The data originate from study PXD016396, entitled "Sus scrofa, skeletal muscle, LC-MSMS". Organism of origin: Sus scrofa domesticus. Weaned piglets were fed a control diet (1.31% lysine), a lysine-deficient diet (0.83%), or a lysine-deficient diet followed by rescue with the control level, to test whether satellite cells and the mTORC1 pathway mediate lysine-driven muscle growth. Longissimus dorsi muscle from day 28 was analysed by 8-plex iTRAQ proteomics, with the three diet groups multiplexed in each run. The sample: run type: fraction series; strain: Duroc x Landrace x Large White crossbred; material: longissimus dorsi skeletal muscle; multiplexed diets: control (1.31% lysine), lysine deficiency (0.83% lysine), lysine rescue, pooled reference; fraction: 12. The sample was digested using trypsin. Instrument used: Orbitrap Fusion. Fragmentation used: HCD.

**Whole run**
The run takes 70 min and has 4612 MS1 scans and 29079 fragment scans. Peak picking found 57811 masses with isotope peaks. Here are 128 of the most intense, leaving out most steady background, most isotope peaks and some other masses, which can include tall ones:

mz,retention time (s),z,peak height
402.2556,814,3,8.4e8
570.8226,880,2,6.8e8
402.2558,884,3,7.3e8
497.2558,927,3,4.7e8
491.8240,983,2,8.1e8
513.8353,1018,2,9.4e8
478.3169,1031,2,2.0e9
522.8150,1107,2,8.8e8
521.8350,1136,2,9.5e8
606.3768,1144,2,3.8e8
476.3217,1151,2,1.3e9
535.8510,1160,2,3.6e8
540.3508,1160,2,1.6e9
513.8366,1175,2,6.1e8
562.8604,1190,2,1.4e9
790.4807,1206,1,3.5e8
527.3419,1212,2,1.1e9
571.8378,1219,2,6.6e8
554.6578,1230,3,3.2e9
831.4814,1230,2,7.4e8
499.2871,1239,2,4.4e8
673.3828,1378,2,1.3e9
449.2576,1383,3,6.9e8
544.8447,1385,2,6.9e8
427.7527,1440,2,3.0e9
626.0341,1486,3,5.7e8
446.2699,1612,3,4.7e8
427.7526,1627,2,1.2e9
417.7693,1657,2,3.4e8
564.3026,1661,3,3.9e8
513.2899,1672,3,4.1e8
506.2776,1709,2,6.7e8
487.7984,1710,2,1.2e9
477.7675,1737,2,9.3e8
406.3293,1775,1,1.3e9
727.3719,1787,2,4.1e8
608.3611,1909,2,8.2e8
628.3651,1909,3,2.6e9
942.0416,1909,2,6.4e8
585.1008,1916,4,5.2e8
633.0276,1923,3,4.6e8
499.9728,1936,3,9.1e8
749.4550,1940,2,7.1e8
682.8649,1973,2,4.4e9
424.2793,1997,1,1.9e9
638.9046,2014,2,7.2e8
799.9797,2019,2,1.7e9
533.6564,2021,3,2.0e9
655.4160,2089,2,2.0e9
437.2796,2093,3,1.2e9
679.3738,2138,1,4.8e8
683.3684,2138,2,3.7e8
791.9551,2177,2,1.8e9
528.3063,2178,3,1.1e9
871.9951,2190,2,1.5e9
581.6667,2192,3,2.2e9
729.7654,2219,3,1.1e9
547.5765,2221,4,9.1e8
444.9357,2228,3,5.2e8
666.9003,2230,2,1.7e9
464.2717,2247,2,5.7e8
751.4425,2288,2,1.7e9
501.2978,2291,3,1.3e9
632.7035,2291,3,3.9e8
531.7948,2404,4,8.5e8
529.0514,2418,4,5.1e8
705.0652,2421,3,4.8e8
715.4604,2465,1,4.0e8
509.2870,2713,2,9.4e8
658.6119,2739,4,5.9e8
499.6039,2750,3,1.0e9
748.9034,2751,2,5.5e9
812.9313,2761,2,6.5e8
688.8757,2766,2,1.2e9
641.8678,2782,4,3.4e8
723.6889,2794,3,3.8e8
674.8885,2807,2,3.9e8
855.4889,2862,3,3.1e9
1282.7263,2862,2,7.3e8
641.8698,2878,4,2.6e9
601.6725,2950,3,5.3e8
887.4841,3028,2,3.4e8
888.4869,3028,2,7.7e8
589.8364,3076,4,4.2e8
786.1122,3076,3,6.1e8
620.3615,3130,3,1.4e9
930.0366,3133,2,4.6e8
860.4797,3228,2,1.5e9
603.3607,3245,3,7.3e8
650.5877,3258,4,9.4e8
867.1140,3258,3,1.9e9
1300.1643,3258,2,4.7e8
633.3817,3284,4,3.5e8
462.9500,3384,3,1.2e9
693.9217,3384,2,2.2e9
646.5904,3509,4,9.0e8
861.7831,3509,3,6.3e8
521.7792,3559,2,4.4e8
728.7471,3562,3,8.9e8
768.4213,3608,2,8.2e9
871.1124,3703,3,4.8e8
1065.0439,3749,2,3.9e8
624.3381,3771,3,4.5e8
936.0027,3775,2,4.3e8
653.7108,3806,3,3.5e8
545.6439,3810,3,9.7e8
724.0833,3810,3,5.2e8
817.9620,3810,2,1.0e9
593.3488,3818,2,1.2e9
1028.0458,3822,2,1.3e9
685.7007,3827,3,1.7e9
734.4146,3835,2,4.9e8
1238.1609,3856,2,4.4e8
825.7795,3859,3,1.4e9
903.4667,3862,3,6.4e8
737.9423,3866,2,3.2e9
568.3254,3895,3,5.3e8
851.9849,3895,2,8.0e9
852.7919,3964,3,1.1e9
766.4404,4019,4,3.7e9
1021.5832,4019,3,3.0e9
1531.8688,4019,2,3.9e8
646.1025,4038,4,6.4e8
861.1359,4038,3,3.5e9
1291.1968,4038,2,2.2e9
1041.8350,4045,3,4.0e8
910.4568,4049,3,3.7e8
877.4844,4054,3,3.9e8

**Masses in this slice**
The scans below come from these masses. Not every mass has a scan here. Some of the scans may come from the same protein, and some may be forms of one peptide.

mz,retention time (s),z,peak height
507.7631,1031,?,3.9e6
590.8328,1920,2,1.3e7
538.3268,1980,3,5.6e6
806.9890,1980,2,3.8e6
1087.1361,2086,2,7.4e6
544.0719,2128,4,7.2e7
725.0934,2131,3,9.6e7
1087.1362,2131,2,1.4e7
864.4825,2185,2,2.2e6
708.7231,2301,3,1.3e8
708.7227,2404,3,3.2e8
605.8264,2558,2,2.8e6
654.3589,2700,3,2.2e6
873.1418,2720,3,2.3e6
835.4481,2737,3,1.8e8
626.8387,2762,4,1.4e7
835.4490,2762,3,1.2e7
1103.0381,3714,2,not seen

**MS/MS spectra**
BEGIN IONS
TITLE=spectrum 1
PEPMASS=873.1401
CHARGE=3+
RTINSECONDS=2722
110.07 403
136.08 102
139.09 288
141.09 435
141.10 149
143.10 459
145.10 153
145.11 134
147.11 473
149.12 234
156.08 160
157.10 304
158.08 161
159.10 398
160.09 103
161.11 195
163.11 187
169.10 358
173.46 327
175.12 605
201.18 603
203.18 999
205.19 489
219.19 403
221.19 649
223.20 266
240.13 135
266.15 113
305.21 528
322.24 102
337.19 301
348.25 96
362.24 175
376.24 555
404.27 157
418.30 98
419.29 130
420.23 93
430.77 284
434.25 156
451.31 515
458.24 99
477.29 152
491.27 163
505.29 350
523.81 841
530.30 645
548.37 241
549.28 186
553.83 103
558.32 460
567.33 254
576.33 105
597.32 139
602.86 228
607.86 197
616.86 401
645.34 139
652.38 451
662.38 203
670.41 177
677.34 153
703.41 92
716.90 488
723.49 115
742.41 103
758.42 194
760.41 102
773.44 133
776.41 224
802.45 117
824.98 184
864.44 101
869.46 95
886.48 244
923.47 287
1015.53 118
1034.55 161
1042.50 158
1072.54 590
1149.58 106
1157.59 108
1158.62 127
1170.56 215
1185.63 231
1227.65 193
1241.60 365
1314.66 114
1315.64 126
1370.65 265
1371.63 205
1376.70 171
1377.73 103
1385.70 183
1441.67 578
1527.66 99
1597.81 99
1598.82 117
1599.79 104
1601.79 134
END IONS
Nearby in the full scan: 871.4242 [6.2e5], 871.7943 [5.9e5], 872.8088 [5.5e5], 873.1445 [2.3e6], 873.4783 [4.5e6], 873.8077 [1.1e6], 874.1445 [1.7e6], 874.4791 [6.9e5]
Rank 1: (+304.21)-K(+304.21)HADSVADLGEQIDNLQR
Match confidence: very likely
Source protein: a variant or close relative of Myosin-1 (MYH1, Q9TV61)
Assigned peaks: y1 at 175.12 | y4 at 530.30 | y5 at 645.34 | y6 at 758.42 | y7 at 886.48 | y8 at 1015.53 | y9 at 1072.54 | y10 at 1185.63 | b8²⁺ at 716.90 | b9²⁺ at 773.44 | y7-NH3 at 869.46 | y12-H2O²⁺ at 677.34 | H immonium at 110.07

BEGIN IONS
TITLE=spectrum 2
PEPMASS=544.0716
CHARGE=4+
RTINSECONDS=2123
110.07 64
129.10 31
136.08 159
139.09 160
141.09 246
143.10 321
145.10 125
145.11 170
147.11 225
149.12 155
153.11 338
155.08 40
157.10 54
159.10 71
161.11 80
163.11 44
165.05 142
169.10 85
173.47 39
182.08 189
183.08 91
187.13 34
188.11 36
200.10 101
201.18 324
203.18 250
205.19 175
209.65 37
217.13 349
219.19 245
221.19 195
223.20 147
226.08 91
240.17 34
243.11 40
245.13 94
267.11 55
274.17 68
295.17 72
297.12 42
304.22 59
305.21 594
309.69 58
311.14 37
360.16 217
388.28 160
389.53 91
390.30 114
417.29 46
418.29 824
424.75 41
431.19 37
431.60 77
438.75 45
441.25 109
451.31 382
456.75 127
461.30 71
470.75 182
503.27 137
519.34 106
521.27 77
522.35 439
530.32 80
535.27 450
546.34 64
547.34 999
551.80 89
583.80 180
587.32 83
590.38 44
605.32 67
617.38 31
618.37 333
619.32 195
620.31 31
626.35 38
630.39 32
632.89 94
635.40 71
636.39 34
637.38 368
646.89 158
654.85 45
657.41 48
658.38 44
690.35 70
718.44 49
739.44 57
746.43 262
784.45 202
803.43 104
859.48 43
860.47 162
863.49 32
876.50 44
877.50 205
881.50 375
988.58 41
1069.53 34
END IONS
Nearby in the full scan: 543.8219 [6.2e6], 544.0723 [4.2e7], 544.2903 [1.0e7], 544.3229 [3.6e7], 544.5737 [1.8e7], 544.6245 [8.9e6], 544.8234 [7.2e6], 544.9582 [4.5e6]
Rank 1: (+304.21)-IEAQNK(+304.21)PFDAK(+304.21)
Match confidence: near certain
Source protein: Myosin-1 (MYH1, Q9TV61) (or a close relative)
Assigned peaks: y1 at 451.31 | y2 at 522.35 | y3 at 637.38 | y4 at 784.45 | y5 at 881.50 | y5²⁺ at 441.25 | y6²⁺ at 657.41 | b1 at 418.29 | b2 at 547.34 | b3 at 618.37 | b4 at 746.43 | b5 at 860.47 | b6²⁺ at 646.89 | y5-H2O at 863.49 | a1 at 390.30 | a2 at 519.34 | a3 at 590.38 | internal PFD at 360.16 | internal PFDA at 431.19

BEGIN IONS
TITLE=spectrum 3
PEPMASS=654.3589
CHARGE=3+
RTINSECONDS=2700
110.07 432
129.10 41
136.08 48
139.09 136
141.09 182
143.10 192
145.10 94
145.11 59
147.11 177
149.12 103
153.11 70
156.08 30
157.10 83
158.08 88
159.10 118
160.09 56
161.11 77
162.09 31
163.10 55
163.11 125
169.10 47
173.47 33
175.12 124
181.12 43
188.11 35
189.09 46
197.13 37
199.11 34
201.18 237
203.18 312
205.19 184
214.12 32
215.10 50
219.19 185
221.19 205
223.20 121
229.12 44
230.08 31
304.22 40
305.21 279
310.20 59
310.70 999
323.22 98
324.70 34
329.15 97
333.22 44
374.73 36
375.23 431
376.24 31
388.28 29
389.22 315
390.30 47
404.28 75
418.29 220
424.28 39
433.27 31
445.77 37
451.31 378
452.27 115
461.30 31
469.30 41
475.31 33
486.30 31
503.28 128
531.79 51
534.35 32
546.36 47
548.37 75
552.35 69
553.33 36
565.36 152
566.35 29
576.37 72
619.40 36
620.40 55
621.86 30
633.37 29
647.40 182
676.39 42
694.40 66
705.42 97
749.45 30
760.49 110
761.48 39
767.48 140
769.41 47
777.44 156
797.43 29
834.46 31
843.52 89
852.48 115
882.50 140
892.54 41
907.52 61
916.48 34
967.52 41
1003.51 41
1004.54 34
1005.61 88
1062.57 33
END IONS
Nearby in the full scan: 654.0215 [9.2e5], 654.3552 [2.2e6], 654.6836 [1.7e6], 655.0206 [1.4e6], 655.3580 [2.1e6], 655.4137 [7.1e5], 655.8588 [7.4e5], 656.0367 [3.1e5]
Rank 1: (+304.21)-LTGAIM(+15.99)HYGNMK(+304.21) at M+1
Match confidence: toss-up
Lower-ranked matches: (+304.21)-LTGAIMHYGNM(+15.99)K(+304.21) at M+1 (long shot)
Source protein: a variant or close relative of Myosin-1 (MYH1, Q9TV61), if the peptide is right
Assigned peaks (first sequence): y1 at 451.31 | y5 at 916.48 | b1 at 418.29 | b3 at 576.37 | b4 at 647.40 | b5 at 760.49 | b6 at 907.52 | b6-CH4SO at 843.52 | a1 at 390.30 | a3 at 548.37 | a4 at 619.40 | H immonium at 110.07 | Y immonium at 136.08 | a4 M+1 at 620.40

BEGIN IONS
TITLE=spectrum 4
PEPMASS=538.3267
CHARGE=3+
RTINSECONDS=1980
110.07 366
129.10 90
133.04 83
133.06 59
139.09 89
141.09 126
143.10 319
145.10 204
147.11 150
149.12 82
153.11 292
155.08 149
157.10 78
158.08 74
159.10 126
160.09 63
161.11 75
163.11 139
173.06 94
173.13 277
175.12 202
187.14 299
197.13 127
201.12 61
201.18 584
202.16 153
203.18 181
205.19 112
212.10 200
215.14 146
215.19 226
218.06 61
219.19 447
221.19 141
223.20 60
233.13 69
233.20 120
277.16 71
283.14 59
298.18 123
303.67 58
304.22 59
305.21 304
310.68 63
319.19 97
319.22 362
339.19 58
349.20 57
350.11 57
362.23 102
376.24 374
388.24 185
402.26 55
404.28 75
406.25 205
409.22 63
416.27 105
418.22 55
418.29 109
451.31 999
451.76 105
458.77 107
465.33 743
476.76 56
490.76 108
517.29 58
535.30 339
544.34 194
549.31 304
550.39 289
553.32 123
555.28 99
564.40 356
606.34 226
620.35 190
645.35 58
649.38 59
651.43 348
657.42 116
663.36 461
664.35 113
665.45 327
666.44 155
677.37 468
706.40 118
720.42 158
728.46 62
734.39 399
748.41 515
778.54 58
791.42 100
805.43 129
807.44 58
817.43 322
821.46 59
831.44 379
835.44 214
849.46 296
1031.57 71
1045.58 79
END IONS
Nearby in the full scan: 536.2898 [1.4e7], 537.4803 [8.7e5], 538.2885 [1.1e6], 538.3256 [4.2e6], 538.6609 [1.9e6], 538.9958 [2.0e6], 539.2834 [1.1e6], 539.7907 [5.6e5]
Rank 1: (+304.21)-TEAGATLTLK(+304.21)
Match confidence: near certain
Source protein: a variant or close relative of Myosin-1 (MYH1, Q9TV61)
Assigned peaks: y1 at 451.31 | y2 at 564.40 | y3 at 665.45 | y4 at 778.54 | b1 at 406.25 | b2 at 535.30 | b3 at 606.34 | b4 at 663.36 | b5 at 734.39 | b6 at 835.44 | b2-H2O at 517.29 | b4-H2O at 645.35 | b6-H2O at 817.43 | b8-H2O at 1031.57 | a5 at 706.40 | a6 at 807.44

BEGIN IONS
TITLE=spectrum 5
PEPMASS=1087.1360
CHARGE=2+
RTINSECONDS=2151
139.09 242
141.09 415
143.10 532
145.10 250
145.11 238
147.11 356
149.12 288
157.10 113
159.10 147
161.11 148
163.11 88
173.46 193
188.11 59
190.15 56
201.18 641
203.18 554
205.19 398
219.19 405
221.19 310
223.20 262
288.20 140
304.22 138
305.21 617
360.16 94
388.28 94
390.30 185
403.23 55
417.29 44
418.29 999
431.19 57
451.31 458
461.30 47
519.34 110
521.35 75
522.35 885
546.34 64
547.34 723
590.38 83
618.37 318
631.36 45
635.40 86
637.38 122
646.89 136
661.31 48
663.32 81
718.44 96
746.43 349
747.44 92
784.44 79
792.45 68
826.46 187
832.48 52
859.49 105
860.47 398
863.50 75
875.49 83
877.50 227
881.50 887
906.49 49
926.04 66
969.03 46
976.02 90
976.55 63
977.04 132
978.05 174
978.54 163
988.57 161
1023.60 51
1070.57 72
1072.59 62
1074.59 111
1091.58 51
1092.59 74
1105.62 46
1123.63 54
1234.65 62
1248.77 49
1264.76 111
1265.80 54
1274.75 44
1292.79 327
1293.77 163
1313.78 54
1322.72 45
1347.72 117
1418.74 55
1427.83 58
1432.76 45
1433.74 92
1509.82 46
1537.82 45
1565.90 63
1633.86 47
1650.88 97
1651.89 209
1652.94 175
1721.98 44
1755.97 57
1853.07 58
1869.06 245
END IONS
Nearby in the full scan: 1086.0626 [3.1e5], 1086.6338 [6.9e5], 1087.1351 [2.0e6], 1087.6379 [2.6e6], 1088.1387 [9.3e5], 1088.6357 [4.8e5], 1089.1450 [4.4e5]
Same neutral mass as scan 2, at another charge and at about the same time. Shared peaks include that scan's b4, b5, b6²⁺, y1, y2, y3, y4 and y5.
Rank 1: (+304.21)-IEAQNK(+304.21)PFDAK(+304.21)
Match confidence: near certain
Source protein: Myosin-1 (MYH1, Q9TV61) (or a close relative)
Assigned peaks: y1 at 451.31 | y2 at 522.35 | y3 at 637.38 | y4 at 784.44 | y5 at 881.50 | y6 at 1313.78 | y7 at 1427.83 | y10 at 1755.97 | b1 at 418.29 | b2 at 547.34 | b3 at 618.37 | b4 at 746.43 | b5 at 860.47 | b6²⁺ at 646.89 | b9 at 1651.89 | b9²⁺ at 826.46 | b6-H2O at 1274.75 | a1 at 390.30 | a2 at 519.34 | a3 at 590.38 | internal PFD at 360.16 | internal K(+304.21)PFD at 792.45 | whole tag at 305.21

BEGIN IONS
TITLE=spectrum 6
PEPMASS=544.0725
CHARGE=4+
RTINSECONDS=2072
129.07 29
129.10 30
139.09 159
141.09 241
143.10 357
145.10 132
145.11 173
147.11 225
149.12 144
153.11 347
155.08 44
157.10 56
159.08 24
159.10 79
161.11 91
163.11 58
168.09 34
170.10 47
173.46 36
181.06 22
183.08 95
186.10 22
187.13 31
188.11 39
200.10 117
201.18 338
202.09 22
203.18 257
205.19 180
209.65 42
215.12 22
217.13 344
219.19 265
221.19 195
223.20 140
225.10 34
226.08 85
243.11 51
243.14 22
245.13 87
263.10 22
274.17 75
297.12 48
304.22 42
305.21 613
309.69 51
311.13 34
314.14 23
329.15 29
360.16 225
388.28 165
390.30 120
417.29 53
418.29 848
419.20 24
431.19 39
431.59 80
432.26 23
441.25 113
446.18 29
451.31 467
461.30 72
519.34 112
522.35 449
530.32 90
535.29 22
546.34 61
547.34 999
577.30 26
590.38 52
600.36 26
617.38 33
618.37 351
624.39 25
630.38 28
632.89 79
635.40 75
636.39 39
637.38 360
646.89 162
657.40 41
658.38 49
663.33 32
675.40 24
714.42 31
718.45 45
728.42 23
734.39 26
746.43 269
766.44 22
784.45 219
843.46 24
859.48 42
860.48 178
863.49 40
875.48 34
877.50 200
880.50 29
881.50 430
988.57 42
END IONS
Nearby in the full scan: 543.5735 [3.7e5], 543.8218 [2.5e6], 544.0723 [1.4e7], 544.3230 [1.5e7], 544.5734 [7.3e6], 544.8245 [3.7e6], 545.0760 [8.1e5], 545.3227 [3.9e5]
The same neutral mass as scan 5, in a different charge state. The peaks in common include that scan's b4, b5, b6²⁺, y1, y2, y3, y4 and y5.
Rank 1: (+304.21)-IEAQNK(+304.21)PFDAK(+304.21)
Match confidence: near certain
Source protein: Myosin-1 (MYH1, Q9TV61) (or a close relative)
Assigned peaks: y1 at 451.31 | y2 at 522.35 | y3 at 637.38 | y4 at 784.45 | y5 at 881.50 | y5²⁺ at 441.25 | y6²⁺ at 657.40 | y7²⁺ at 714.42 | b1 at 418.29 | b2 at 547.34 | b3 at 618.37 | b4 at 746.43 | b5 at 860.48 | b6²⁺ at 646.89 | y4-H2O at 766.44 | y5-H2O at 863.49 | b3-H2O at 600.36 | b4-H2O at 728.42 | a1 at 390.30 | a2 at 519.34 | a3 at 590.38 | internal AQ at 200.10 | internal PF-CO at 217.13 | internal QN at 243.11 | internal PF at 245.13 | internal FD at 263.10 | internal AQN at 314.14 | internal PFD at 360.16 | internal PFDA at 431.19 | internal QNK(+304.21) at 675.40

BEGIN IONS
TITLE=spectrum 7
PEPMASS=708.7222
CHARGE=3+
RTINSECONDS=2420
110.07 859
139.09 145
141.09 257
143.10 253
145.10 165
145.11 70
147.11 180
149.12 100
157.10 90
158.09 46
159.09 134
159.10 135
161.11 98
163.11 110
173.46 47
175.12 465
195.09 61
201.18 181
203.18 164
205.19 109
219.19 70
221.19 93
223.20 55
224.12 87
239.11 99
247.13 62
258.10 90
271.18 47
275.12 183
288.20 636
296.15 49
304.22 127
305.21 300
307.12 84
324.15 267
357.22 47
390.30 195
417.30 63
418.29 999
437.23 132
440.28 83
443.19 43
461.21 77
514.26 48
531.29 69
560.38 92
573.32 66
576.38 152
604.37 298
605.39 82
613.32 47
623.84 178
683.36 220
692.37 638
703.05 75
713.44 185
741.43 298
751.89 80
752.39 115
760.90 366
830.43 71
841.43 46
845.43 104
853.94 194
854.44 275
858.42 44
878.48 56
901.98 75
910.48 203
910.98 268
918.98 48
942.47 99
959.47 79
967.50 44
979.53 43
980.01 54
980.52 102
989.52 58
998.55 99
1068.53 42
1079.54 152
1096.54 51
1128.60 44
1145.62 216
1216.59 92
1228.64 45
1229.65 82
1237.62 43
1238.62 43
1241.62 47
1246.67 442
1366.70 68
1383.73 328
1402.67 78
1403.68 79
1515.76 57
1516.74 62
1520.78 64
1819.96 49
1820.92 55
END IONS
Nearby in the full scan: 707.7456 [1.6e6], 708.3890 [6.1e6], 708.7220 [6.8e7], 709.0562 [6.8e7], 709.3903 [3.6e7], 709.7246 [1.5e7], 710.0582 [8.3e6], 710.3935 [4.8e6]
Rank 1: unassigned

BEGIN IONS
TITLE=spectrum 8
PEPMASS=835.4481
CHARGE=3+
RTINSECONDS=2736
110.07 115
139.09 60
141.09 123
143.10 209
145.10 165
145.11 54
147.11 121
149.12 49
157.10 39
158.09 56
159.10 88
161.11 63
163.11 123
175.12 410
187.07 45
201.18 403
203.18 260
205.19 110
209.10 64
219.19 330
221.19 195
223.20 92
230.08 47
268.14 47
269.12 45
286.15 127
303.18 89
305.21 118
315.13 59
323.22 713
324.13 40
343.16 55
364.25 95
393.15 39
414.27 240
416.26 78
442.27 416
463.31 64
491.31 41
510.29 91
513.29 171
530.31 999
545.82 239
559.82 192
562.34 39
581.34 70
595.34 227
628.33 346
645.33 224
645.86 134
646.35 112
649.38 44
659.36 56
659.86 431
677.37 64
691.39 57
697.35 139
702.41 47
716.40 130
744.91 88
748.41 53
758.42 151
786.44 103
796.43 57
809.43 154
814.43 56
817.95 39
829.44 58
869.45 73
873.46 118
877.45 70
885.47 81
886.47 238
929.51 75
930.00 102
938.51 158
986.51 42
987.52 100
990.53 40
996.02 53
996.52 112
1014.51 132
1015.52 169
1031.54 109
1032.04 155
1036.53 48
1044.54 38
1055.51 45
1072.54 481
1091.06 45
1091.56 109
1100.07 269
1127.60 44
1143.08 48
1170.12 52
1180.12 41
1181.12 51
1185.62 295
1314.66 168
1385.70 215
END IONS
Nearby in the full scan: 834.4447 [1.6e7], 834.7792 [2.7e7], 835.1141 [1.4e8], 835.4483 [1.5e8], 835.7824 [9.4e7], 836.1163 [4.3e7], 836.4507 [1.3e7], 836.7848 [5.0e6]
Rank 1: (+304.21)-HADSVAELGEK(+304.21)IDNLQR at M+1
Match confidence: likely
Source protein: a variant or close relative of Myosin-1 (MYH1, Q9TV61), if the peptide is right
Assigned peaks: y1 at 175.12 | y2 at 303.18 | y3 at 416.26 | y4 at 530.31 | y5 at 645.33 | y6 at 758.42 | y14²⁺ at 938.51 | y15²⁺ at 996.02 | y16²⁺ at 1031.54 | b1 at 442.27 | b3 at 628.33 | b5 at 814.43 | b6 at 885.47 | b7 at 1014.51 | b8 at 1127.60 | b14²⁺ at 1044.54 | y1-NH3 at 158.09 | y2-NH3 at 286.15 | y14-H2O²⁺ at 929.51 | y14-NH3²⁺ at 930.00 | y15-NH3²⁺ at 987.52 | b4-H2O at 697.35 | b5-H2O at 796.43 | b7-H2O at 996.52 | a1 at 414.27 | a5 at 786.44 | a7 at 986.51 | prec-NH3³⁺ at 829.44 | internal IDN at 343.16 | H immonium at 110.07 | b6 M+1 at 886.47 | b7 M+1 at 1015.52 | y16²⁺ M+1 at 1032.04

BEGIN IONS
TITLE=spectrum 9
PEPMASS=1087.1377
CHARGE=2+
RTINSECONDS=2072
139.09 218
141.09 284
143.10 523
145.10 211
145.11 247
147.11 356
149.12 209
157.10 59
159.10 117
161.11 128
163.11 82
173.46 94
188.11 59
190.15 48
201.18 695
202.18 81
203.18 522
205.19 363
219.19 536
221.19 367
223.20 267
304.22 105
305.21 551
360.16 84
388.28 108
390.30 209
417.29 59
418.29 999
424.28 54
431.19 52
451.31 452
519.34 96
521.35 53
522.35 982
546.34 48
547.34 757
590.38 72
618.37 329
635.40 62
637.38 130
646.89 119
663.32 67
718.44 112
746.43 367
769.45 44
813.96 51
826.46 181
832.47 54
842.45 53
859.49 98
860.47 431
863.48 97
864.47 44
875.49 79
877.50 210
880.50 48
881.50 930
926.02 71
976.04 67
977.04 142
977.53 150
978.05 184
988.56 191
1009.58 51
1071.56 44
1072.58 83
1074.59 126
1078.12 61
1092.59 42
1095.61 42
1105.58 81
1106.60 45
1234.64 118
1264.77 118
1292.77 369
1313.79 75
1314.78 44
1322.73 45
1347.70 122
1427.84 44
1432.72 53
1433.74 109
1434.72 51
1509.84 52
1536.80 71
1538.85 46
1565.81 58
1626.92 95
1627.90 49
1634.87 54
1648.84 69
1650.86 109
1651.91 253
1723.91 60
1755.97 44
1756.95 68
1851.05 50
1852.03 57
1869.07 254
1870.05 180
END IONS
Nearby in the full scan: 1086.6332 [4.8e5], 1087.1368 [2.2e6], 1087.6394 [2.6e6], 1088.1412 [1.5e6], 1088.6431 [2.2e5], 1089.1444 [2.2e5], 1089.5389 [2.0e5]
Same neutral mass as scan 6, in a different charge state and at about the same time. The peaks in common include that scan's b3, b4, b5, b6²⁺, y1, y2, y3 and y5.
Rank 1: (+304.21)-IEAQNK(+304.21)PFDAK(+304.21)
Match confidence: near certain
Source protein: Myosin-1 (MYH1, Q9TV61) (or a close relative)
Assigned peaks: y1 at 451.31 | y2 at 522.35 | y3 at 637.38 | y5 at 881.50 | y6 at 1313.79 | y7 at 1427.84 | y9 at 1626.92 | y9²⁺ at 813.96 | y10 at 1755.97 | b1 at 418.29 | b2 at 547.34 | b3 at 618.37 | b4 at 746.43 | b5 at 860.47 | b6 at 1292.77 | b6²⁺ at 646.89 | b9 at 1651.91 | b9²⁺ at 826.46 | y5-H2O at 863.48 | y5-NH3 at 864.47 | y8-NH3 at 1538.85 | y8-H2O²⁺ at 769.45 | a1 at 390.30 | a2 at 519.34 | a3 at 590.38 | a4 at 718.44 | a5 at 832.47 | a6 at 1264.77 | prec-H2O²⁺ at 1078.12 | whole tag at 305.21

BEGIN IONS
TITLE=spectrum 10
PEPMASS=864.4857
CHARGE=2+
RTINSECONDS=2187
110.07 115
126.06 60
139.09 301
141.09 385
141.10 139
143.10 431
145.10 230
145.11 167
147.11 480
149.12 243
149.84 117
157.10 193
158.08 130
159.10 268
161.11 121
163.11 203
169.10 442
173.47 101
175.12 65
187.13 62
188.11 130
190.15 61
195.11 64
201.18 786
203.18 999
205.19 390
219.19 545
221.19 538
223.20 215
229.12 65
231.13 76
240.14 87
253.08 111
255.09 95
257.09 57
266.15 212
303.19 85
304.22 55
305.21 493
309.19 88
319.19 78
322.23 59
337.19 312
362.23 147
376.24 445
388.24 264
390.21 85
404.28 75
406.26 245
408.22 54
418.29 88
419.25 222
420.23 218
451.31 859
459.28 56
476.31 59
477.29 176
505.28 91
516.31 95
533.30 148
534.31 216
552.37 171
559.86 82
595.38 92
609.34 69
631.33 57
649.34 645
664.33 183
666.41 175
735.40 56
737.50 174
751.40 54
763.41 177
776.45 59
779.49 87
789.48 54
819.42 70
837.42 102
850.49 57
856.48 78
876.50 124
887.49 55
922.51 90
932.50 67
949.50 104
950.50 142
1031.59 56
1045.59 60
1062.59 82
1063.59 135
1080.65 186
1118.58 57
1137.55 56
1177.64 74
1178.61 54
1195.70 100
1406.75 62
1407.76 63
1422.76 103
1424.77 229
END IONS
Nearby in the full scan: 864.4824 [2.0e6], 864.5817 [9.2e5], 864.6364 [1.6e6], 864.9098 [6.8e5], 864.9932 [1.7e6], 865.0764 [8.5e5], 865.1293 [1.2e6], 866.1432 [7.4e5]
Rank 1: (+304.21)-NDNTSLINTK(+304.21)
Match confidence: toss-up
Source protein: a variant or close relative of Myosin-1 (MYH1, Q9TV61), if the peptide is right
Assigned peaks: y1 at 451.31 | y2 at 552.37 | y3 at 666.41 | y4 at 779.49 | y7 at 1080.65 | b1 at 419.25 | b6 at 949.50 | b7 at 1062.59

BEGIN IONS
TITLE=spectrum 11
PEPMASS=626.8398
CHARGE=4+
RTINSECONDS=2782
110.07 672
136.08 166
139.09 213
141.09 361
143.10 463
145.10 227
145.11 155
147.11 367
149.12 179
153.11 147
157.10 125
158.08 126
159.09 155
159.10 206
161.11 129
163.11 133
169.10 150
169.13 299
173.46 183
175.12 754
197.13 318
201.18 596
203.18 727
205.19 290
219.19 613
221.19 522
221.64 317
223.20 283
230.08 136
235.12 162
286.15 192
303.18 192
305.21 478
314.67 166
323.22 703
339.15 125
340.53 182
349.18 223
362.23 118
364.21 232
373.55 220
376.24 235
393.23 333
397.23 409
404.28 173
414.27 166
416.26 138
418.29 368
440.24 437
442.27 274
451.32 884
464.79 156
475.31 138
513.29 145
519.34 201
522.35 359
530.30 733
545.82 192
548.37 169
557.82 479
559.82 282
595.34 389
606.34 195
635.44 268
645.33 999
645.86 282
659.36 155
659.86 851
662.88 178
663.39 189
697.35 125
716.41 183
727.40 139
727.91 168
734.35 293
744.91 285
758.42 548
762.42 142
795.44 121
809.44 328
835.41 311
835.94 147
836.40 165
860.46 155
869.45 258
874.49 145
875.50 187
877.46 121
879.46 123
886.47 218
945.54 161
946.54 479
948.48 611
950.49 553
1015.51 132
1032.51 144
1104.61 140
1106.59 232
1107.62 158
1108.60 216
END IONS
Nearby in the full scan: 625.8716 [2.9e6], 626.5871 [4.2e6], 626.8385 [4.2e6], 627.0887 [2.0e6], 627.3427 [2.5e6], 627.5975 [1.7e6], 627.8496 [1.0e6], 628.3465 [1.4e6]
Rank 1: (+304.21)-HADSVAELGEK(+304.21)IDNLQR at M+1
Match confidence: very likely
Source protein: a variant or close relative of Myosin-1 (MYH1, Q9TV61)
Assigned peaks: y1 at 175.12 | y2 at 303.18 | y3 at 416.26 | y4 at 530.30 | y5 at 645.33 | y6 at 758.42 | b1 at 442.27 | b1²⁺ at 221.64 | b3²⁺ at 314.67 | y2-NH3 at 286.15 | y4-NH3 at 513.29 | b4-H2O at 697.35 | b4-H2O²⁺ at 349.18 | a1 at 414.27 | H immonium at 110.07

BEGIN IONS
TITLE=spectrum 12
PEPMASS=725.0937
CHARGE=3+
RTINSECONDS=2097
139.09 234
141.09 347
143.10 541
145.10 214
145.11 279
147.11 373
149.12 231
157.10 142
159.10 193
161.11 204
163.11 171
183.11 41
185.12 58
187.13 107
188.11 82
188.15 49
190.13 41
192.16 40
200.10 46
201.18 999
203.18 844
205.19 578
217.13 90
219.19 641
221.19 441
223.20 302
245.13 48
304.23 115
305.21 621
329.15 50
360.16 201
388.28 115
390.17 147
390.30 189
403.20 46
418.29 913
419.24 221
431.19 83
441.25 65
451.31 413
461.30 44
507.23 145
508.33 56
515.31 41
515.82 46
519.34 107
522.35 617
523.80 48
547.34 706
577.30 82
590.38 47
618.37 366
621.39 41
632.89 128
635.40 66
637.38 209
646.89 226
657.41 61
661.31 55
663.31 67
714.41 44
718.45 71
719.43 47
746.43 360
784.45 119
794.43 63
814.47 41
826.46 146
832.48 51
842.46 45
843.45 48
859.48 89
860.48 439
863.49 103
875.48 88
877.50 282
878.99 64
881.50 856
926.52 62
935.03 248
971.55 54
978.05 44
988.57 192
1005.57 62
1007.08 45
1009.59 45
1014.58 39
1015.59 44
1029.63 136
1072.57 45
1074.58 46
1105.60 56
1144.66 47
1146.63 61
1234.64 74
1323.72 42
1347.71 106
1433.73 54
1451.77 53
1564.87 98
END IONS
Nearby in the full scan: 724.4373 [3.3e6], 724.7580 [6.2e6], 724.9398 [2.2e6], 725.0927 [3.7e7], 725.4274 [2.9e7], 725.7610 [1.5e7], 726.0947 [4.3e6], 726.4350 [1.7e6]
Same neutral mass as scan 9, in a different charge state and at about the same time. Shared peaks include that scan's b4, b5, b6²⁺, b9²⁺, y1, y2, y3 and y5.
Rank 1: (+304.21)-IEAQNK(+304.21)PFDAK(+304.21)
Match confidence: near certain
Source protein: Myosin-1 (MYH1, Q9TV61) (or a close relative)
Assigned peaks: y1 at 451.31 | y2 at 522.35 | y3 at 637.38 | y4 at 784.45 | y5 at 881.50 | y5²⁺ at 441.25 | b1 at 418.29 | b2 at 547.34 | b3 at 618.37 | b4 at 746.43 | b5 at 860.48 | b6²⁺ at 646.89 | b9²⁺ at 826.46 | y5-H2O at 863.49 | b5-H2O at 842.46 | b5-NH3 at 843.45 | a1 at 390.30 | a2 at 519.34 | a3 at 590.38 | a5 at 832.48 | internal PFD at 360.16 | internal PFDA at 431.19

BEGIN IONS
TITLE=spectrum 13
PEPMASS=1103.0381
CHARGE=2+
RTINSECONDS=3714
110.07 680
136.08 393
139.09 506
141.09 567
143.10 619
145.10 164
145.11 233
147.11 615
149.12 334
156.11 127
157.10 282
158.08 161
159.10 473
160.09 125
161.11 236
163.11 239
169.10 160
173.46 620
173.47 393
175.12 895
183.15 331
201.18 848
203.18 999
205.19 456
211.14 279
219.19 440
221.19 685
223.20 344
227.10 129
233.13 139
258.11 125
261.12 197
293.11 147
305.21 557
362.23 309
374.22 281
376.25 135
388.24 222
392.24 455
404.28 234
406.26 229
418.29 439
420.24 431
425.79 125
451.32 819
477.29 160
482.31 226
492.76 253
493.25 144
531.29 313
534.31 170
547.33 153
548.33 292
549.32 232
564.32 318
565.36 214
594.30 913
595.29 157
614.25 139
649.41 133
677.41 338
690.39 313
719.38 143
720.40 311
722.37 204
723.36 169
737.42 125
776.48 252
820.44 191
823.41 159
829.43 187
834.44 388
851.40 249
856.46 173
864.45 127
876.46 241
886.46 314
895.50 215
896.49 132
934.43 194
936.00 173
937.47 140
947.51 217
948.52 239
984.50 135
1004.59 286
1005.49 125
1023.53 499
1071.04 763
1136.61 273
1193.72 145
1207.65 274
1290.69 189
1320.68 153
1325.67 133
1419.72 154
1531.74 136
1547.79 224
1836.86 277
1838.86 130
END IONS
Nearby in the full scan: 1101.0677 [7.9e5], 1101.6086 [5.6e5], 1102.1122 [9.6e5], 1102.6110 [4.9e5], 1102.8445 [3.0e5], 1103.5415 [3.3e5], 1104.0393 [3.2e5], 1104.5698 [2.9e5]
Rank 1: (+304.21)-SSDQEM(+15.99)AIFGEAAPYLR
Match confidence: near certain
Source protein: Myosin-1 (MYH1, Q9TV61) (or a close relative)
Assigned peaks: y1 at 175.12 | y4 at 548.33 | y6 at 690.39 | y8 at 876.46 | y9 at 1023.53 | y10 at 1136.61 | y11 at 1207.65 | b1 at 392.24 | b3 at 594.30 | b4 at 722.37 | b5 at 851.40 | y4-NH3 at 531.29 | y13-CH4SO at 1419.72 | y14-CH4SO at 1547.79 | a5 at 823.41 | prec-CH4SO²⁺ at 1071.04 | Y immonium at 136.08

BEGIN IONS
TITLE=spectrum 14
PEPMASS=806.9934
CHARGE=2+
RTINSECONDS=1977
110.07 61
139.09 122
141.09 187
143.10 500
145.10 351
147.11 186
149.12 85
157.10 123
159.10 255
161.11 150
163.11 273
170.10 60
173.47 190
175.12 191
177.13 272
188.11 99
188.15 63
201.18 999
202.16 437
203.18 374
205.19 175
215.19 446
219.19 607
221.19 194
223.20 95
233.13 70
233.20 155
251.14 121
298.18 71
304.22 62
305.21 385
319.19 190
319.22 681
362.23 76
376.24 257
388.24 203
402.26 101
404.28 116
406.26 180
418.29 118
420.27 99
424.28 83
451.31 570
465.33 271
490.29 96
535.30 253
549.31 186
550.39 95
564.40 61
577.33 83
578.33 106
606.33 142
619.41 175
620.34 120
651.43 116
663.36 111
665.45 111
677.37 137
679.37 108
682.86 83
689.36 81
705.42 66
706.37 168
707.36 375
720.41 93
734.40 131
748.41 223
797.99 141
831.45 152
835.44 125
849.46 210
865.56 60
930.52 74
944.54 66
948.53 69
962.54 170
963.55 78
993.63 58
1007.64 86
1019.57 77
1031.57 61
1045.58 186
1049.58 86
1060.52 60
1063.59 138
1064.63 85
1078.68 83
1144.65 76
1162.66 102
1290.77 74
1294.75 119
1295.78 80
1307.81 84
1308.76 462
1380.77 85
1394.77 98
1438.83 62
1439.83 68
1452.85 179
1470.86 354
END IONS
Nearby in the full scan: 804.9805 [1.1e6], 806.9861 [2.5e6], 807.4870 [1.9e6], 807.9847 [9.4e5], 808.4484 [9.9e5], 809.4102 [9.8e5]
Same neutral mass as scan 4, in a different charge state and at about the same time. The peaks in common include scan 4's b2, b3, b4, b5, b6, y1, y2 and y3.
Rank 1: (+304.21)-TEAGATLTLK(+304.21)
Match confidence: very likely
Source protein: a variant or close relative of Myosin-1 (MYH1, Q9TV61)
Assigned peaks: y1 at 451.31 | y2 at 564.40 | y3 at 665.45 | y7 at 1007.64 | y8 at 1078.68 | b1 at 406.26 | b2 at 535.30 | b3 at 606.33 | b4 at 663.36 | b5 at 734.40 | b6 at 835.44 | b7 at 948.53 | b8 at 1049.58 | b9 at 1162.66 | b7-H2O at 930.52 | b8-H2O at 1031.57 | b9-H2O at 1144.65 | prec-H2O²⁺ at 797.99

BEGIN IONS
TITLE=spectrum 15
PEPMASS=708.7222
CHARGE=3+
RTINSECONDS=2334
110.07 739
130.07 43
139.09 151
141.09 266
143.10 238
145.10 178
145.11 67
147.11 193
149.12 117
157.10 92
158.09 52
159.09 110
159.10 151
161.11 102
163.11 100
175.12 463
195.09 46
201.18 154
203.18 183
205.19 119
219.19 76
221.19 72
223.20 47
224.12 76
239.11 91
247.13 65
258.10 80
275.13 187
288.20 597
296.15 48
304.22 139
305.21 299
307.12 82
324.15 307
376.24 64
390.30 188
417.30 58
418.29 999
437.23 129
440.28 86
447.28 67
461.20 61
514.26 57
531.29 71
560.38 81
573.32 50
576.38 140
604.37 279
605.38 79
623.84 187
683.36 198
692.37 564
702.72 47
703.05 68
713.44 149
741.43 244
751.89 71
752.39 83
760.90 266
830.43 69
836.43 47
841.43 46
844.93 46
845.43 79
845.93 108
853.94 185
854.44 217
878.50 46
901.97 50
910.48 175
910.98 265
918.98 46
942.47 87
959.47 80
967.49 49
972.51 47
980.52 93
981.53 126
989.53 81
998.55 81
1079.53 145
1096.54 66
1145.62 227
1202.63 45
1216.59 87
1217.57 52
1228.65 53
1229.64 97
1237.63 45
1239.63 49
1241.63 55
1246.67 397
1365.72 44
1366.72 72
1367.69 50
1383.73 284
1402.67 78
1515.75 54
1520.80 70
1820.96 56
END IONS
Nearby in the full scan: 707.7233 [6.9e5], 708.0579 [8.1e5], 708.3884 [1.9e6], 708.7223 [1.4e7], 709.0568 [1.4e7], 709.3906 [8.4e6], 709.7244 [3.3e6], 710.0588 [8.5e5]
Rank 1: no peptide assigned

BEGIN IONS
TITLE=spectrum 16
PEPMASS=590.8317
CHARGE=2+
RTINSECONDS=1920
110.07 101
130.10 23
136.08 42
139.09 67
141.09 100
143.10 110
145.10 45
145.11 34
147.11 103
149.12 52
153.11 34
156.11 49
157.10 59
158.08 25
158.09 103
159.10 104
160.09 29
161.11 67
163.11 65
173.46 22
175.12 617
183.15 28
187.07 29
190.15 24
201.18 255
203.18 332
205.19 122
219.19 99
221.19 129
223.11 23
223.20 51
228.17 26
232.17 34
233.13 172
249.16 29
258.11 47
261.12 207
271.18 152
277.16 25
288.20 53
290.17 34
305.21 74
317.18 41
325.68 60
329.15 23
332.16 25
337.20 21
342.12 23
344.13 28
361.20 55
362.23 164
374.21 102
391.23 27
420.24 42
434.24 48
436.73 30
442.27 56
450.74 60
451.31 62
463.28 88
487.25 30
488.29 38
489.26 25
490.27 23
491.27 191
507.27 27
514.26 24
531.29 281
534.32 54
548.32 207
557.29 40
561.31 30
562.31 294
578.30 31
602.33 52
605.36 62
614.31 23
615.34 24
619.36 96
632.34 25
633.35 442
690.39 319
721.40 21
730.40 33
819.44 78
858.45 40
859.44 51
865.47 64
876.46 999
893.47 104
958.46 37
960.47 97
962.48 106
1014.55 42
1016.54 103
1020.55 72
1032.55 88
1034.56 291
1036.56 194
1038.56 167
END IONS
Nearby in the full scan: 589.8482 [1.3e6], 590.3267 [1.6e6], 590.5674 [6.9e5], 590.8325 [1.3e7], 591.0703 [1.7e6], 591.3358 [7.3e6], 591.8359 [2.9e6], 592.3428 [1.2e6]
Against scan 13, the neutral mass is about 1024.41 Da lighter. Shared peaks include that scan's y1, y4 and y6.
Rank 1: (+304.21)-GEAAPYLR
Match confidence: near certain
Source protein: Myosin-1 (MYH1, Q9TV61) (or a close relative)
Assigned peaks: y1 at 175.12 | y2 at 288.20 | y4 at 548.32 | y5 at 619.36 | y6 at 690.39 | y7 at 819.44 | b1 at 362.23 | b2 at 491.27 | b3 at 562.31 | b4 at 633.35 | b5 at 730.40 | b6 at 893.47 | y1-NH3 at 158.09 | y2-NH3 at 271.18 | y3-NH3 at 434.24 | y4-NH3 at 531.29 | y5-NH3 at 602.33 | b4-H2O at 615.34 | a2 at 463.28 | a3 at 534.32 | a4 at 605.36 | a6 at 865.47 | internal APY at 332.16 | internal PYL at 374.21 | Y immonium at 136.08

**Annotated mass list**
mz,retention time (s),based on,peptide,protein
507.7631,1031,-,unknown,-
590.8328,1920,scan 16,(+304.21)-GEAAPYLR,MYH1 (or a close relative)
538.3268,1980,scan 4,(+304.21)-TEAGATLTLK(+304.21),a variant or close relative of MYH1
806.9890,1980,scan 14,(+304.21)-TEAGATLTLK(+304.21),a variant or close relative of MYH1
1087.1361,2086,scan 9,(+304.21)-IEAQNK(+304.21)PFDAK(+304.21),MYH1 (or a close relative)
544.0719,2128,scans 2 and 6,(+304.21)-IEAQNK(+304.21)PFDAK(+304.21),MYH1 (or a close relative)
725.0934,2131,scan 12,(+304.21)-IEAQNK(+304.21)PFDAK(+304.21),MYH1 (or a close relative)
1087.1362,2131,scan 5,(+304.21)-IEAQNK(+304.21)PFDAK(+304.21),MYH1 (or a close relative)
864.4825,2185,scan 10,(+304.21)-NDNTSLINTK(+304.21) (uncertain),"a variant or close relative of MYH1, if the peptide is right"
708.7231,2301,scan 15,unknown,-
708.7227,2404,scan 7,unknown,-
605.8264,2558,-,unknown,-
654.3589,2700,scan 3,(+304.21)-LTGAIM(+15.99)HYGNMK(+304.21) at M+1 (only a guess),"a variant or close relative of MYH1, if the peptide is right"
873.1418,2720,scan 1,(+304.21)-K(+304.21)HADSVADLGEQIDNLQR,a variant or close relative of MYH1
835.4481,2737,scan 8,(+304.21)-HADSVAELGEK(+304.21)IDNLQR at M+1 (uncertain),"a variant or close relative of MYH1, if the peptide is right"
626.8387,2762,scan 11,(+304.21)-HADSVAELGEK(+304.21)IDNLQR at M+1,a variant or close relative of MYH1
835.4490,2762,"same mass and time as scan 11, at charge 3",(+304.21)-HADSVAELGEK(+304.21)IDNLQR at M+1,a variant or close relative of MYH1
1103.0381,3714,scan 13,(+304.21)-SSDQEM(+15.99)AIFGEAAPYLR,MYH1 (or a close relative)

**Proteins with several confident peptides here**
- Scans 1, 2, 4, 5, 6, 9, 11, 12, 13, 14 and 16: 6 peptides of Myosin-1 (MYH1, Q9TV61) or of its close relatives. Scans 3, 8 and 10 may belong here too.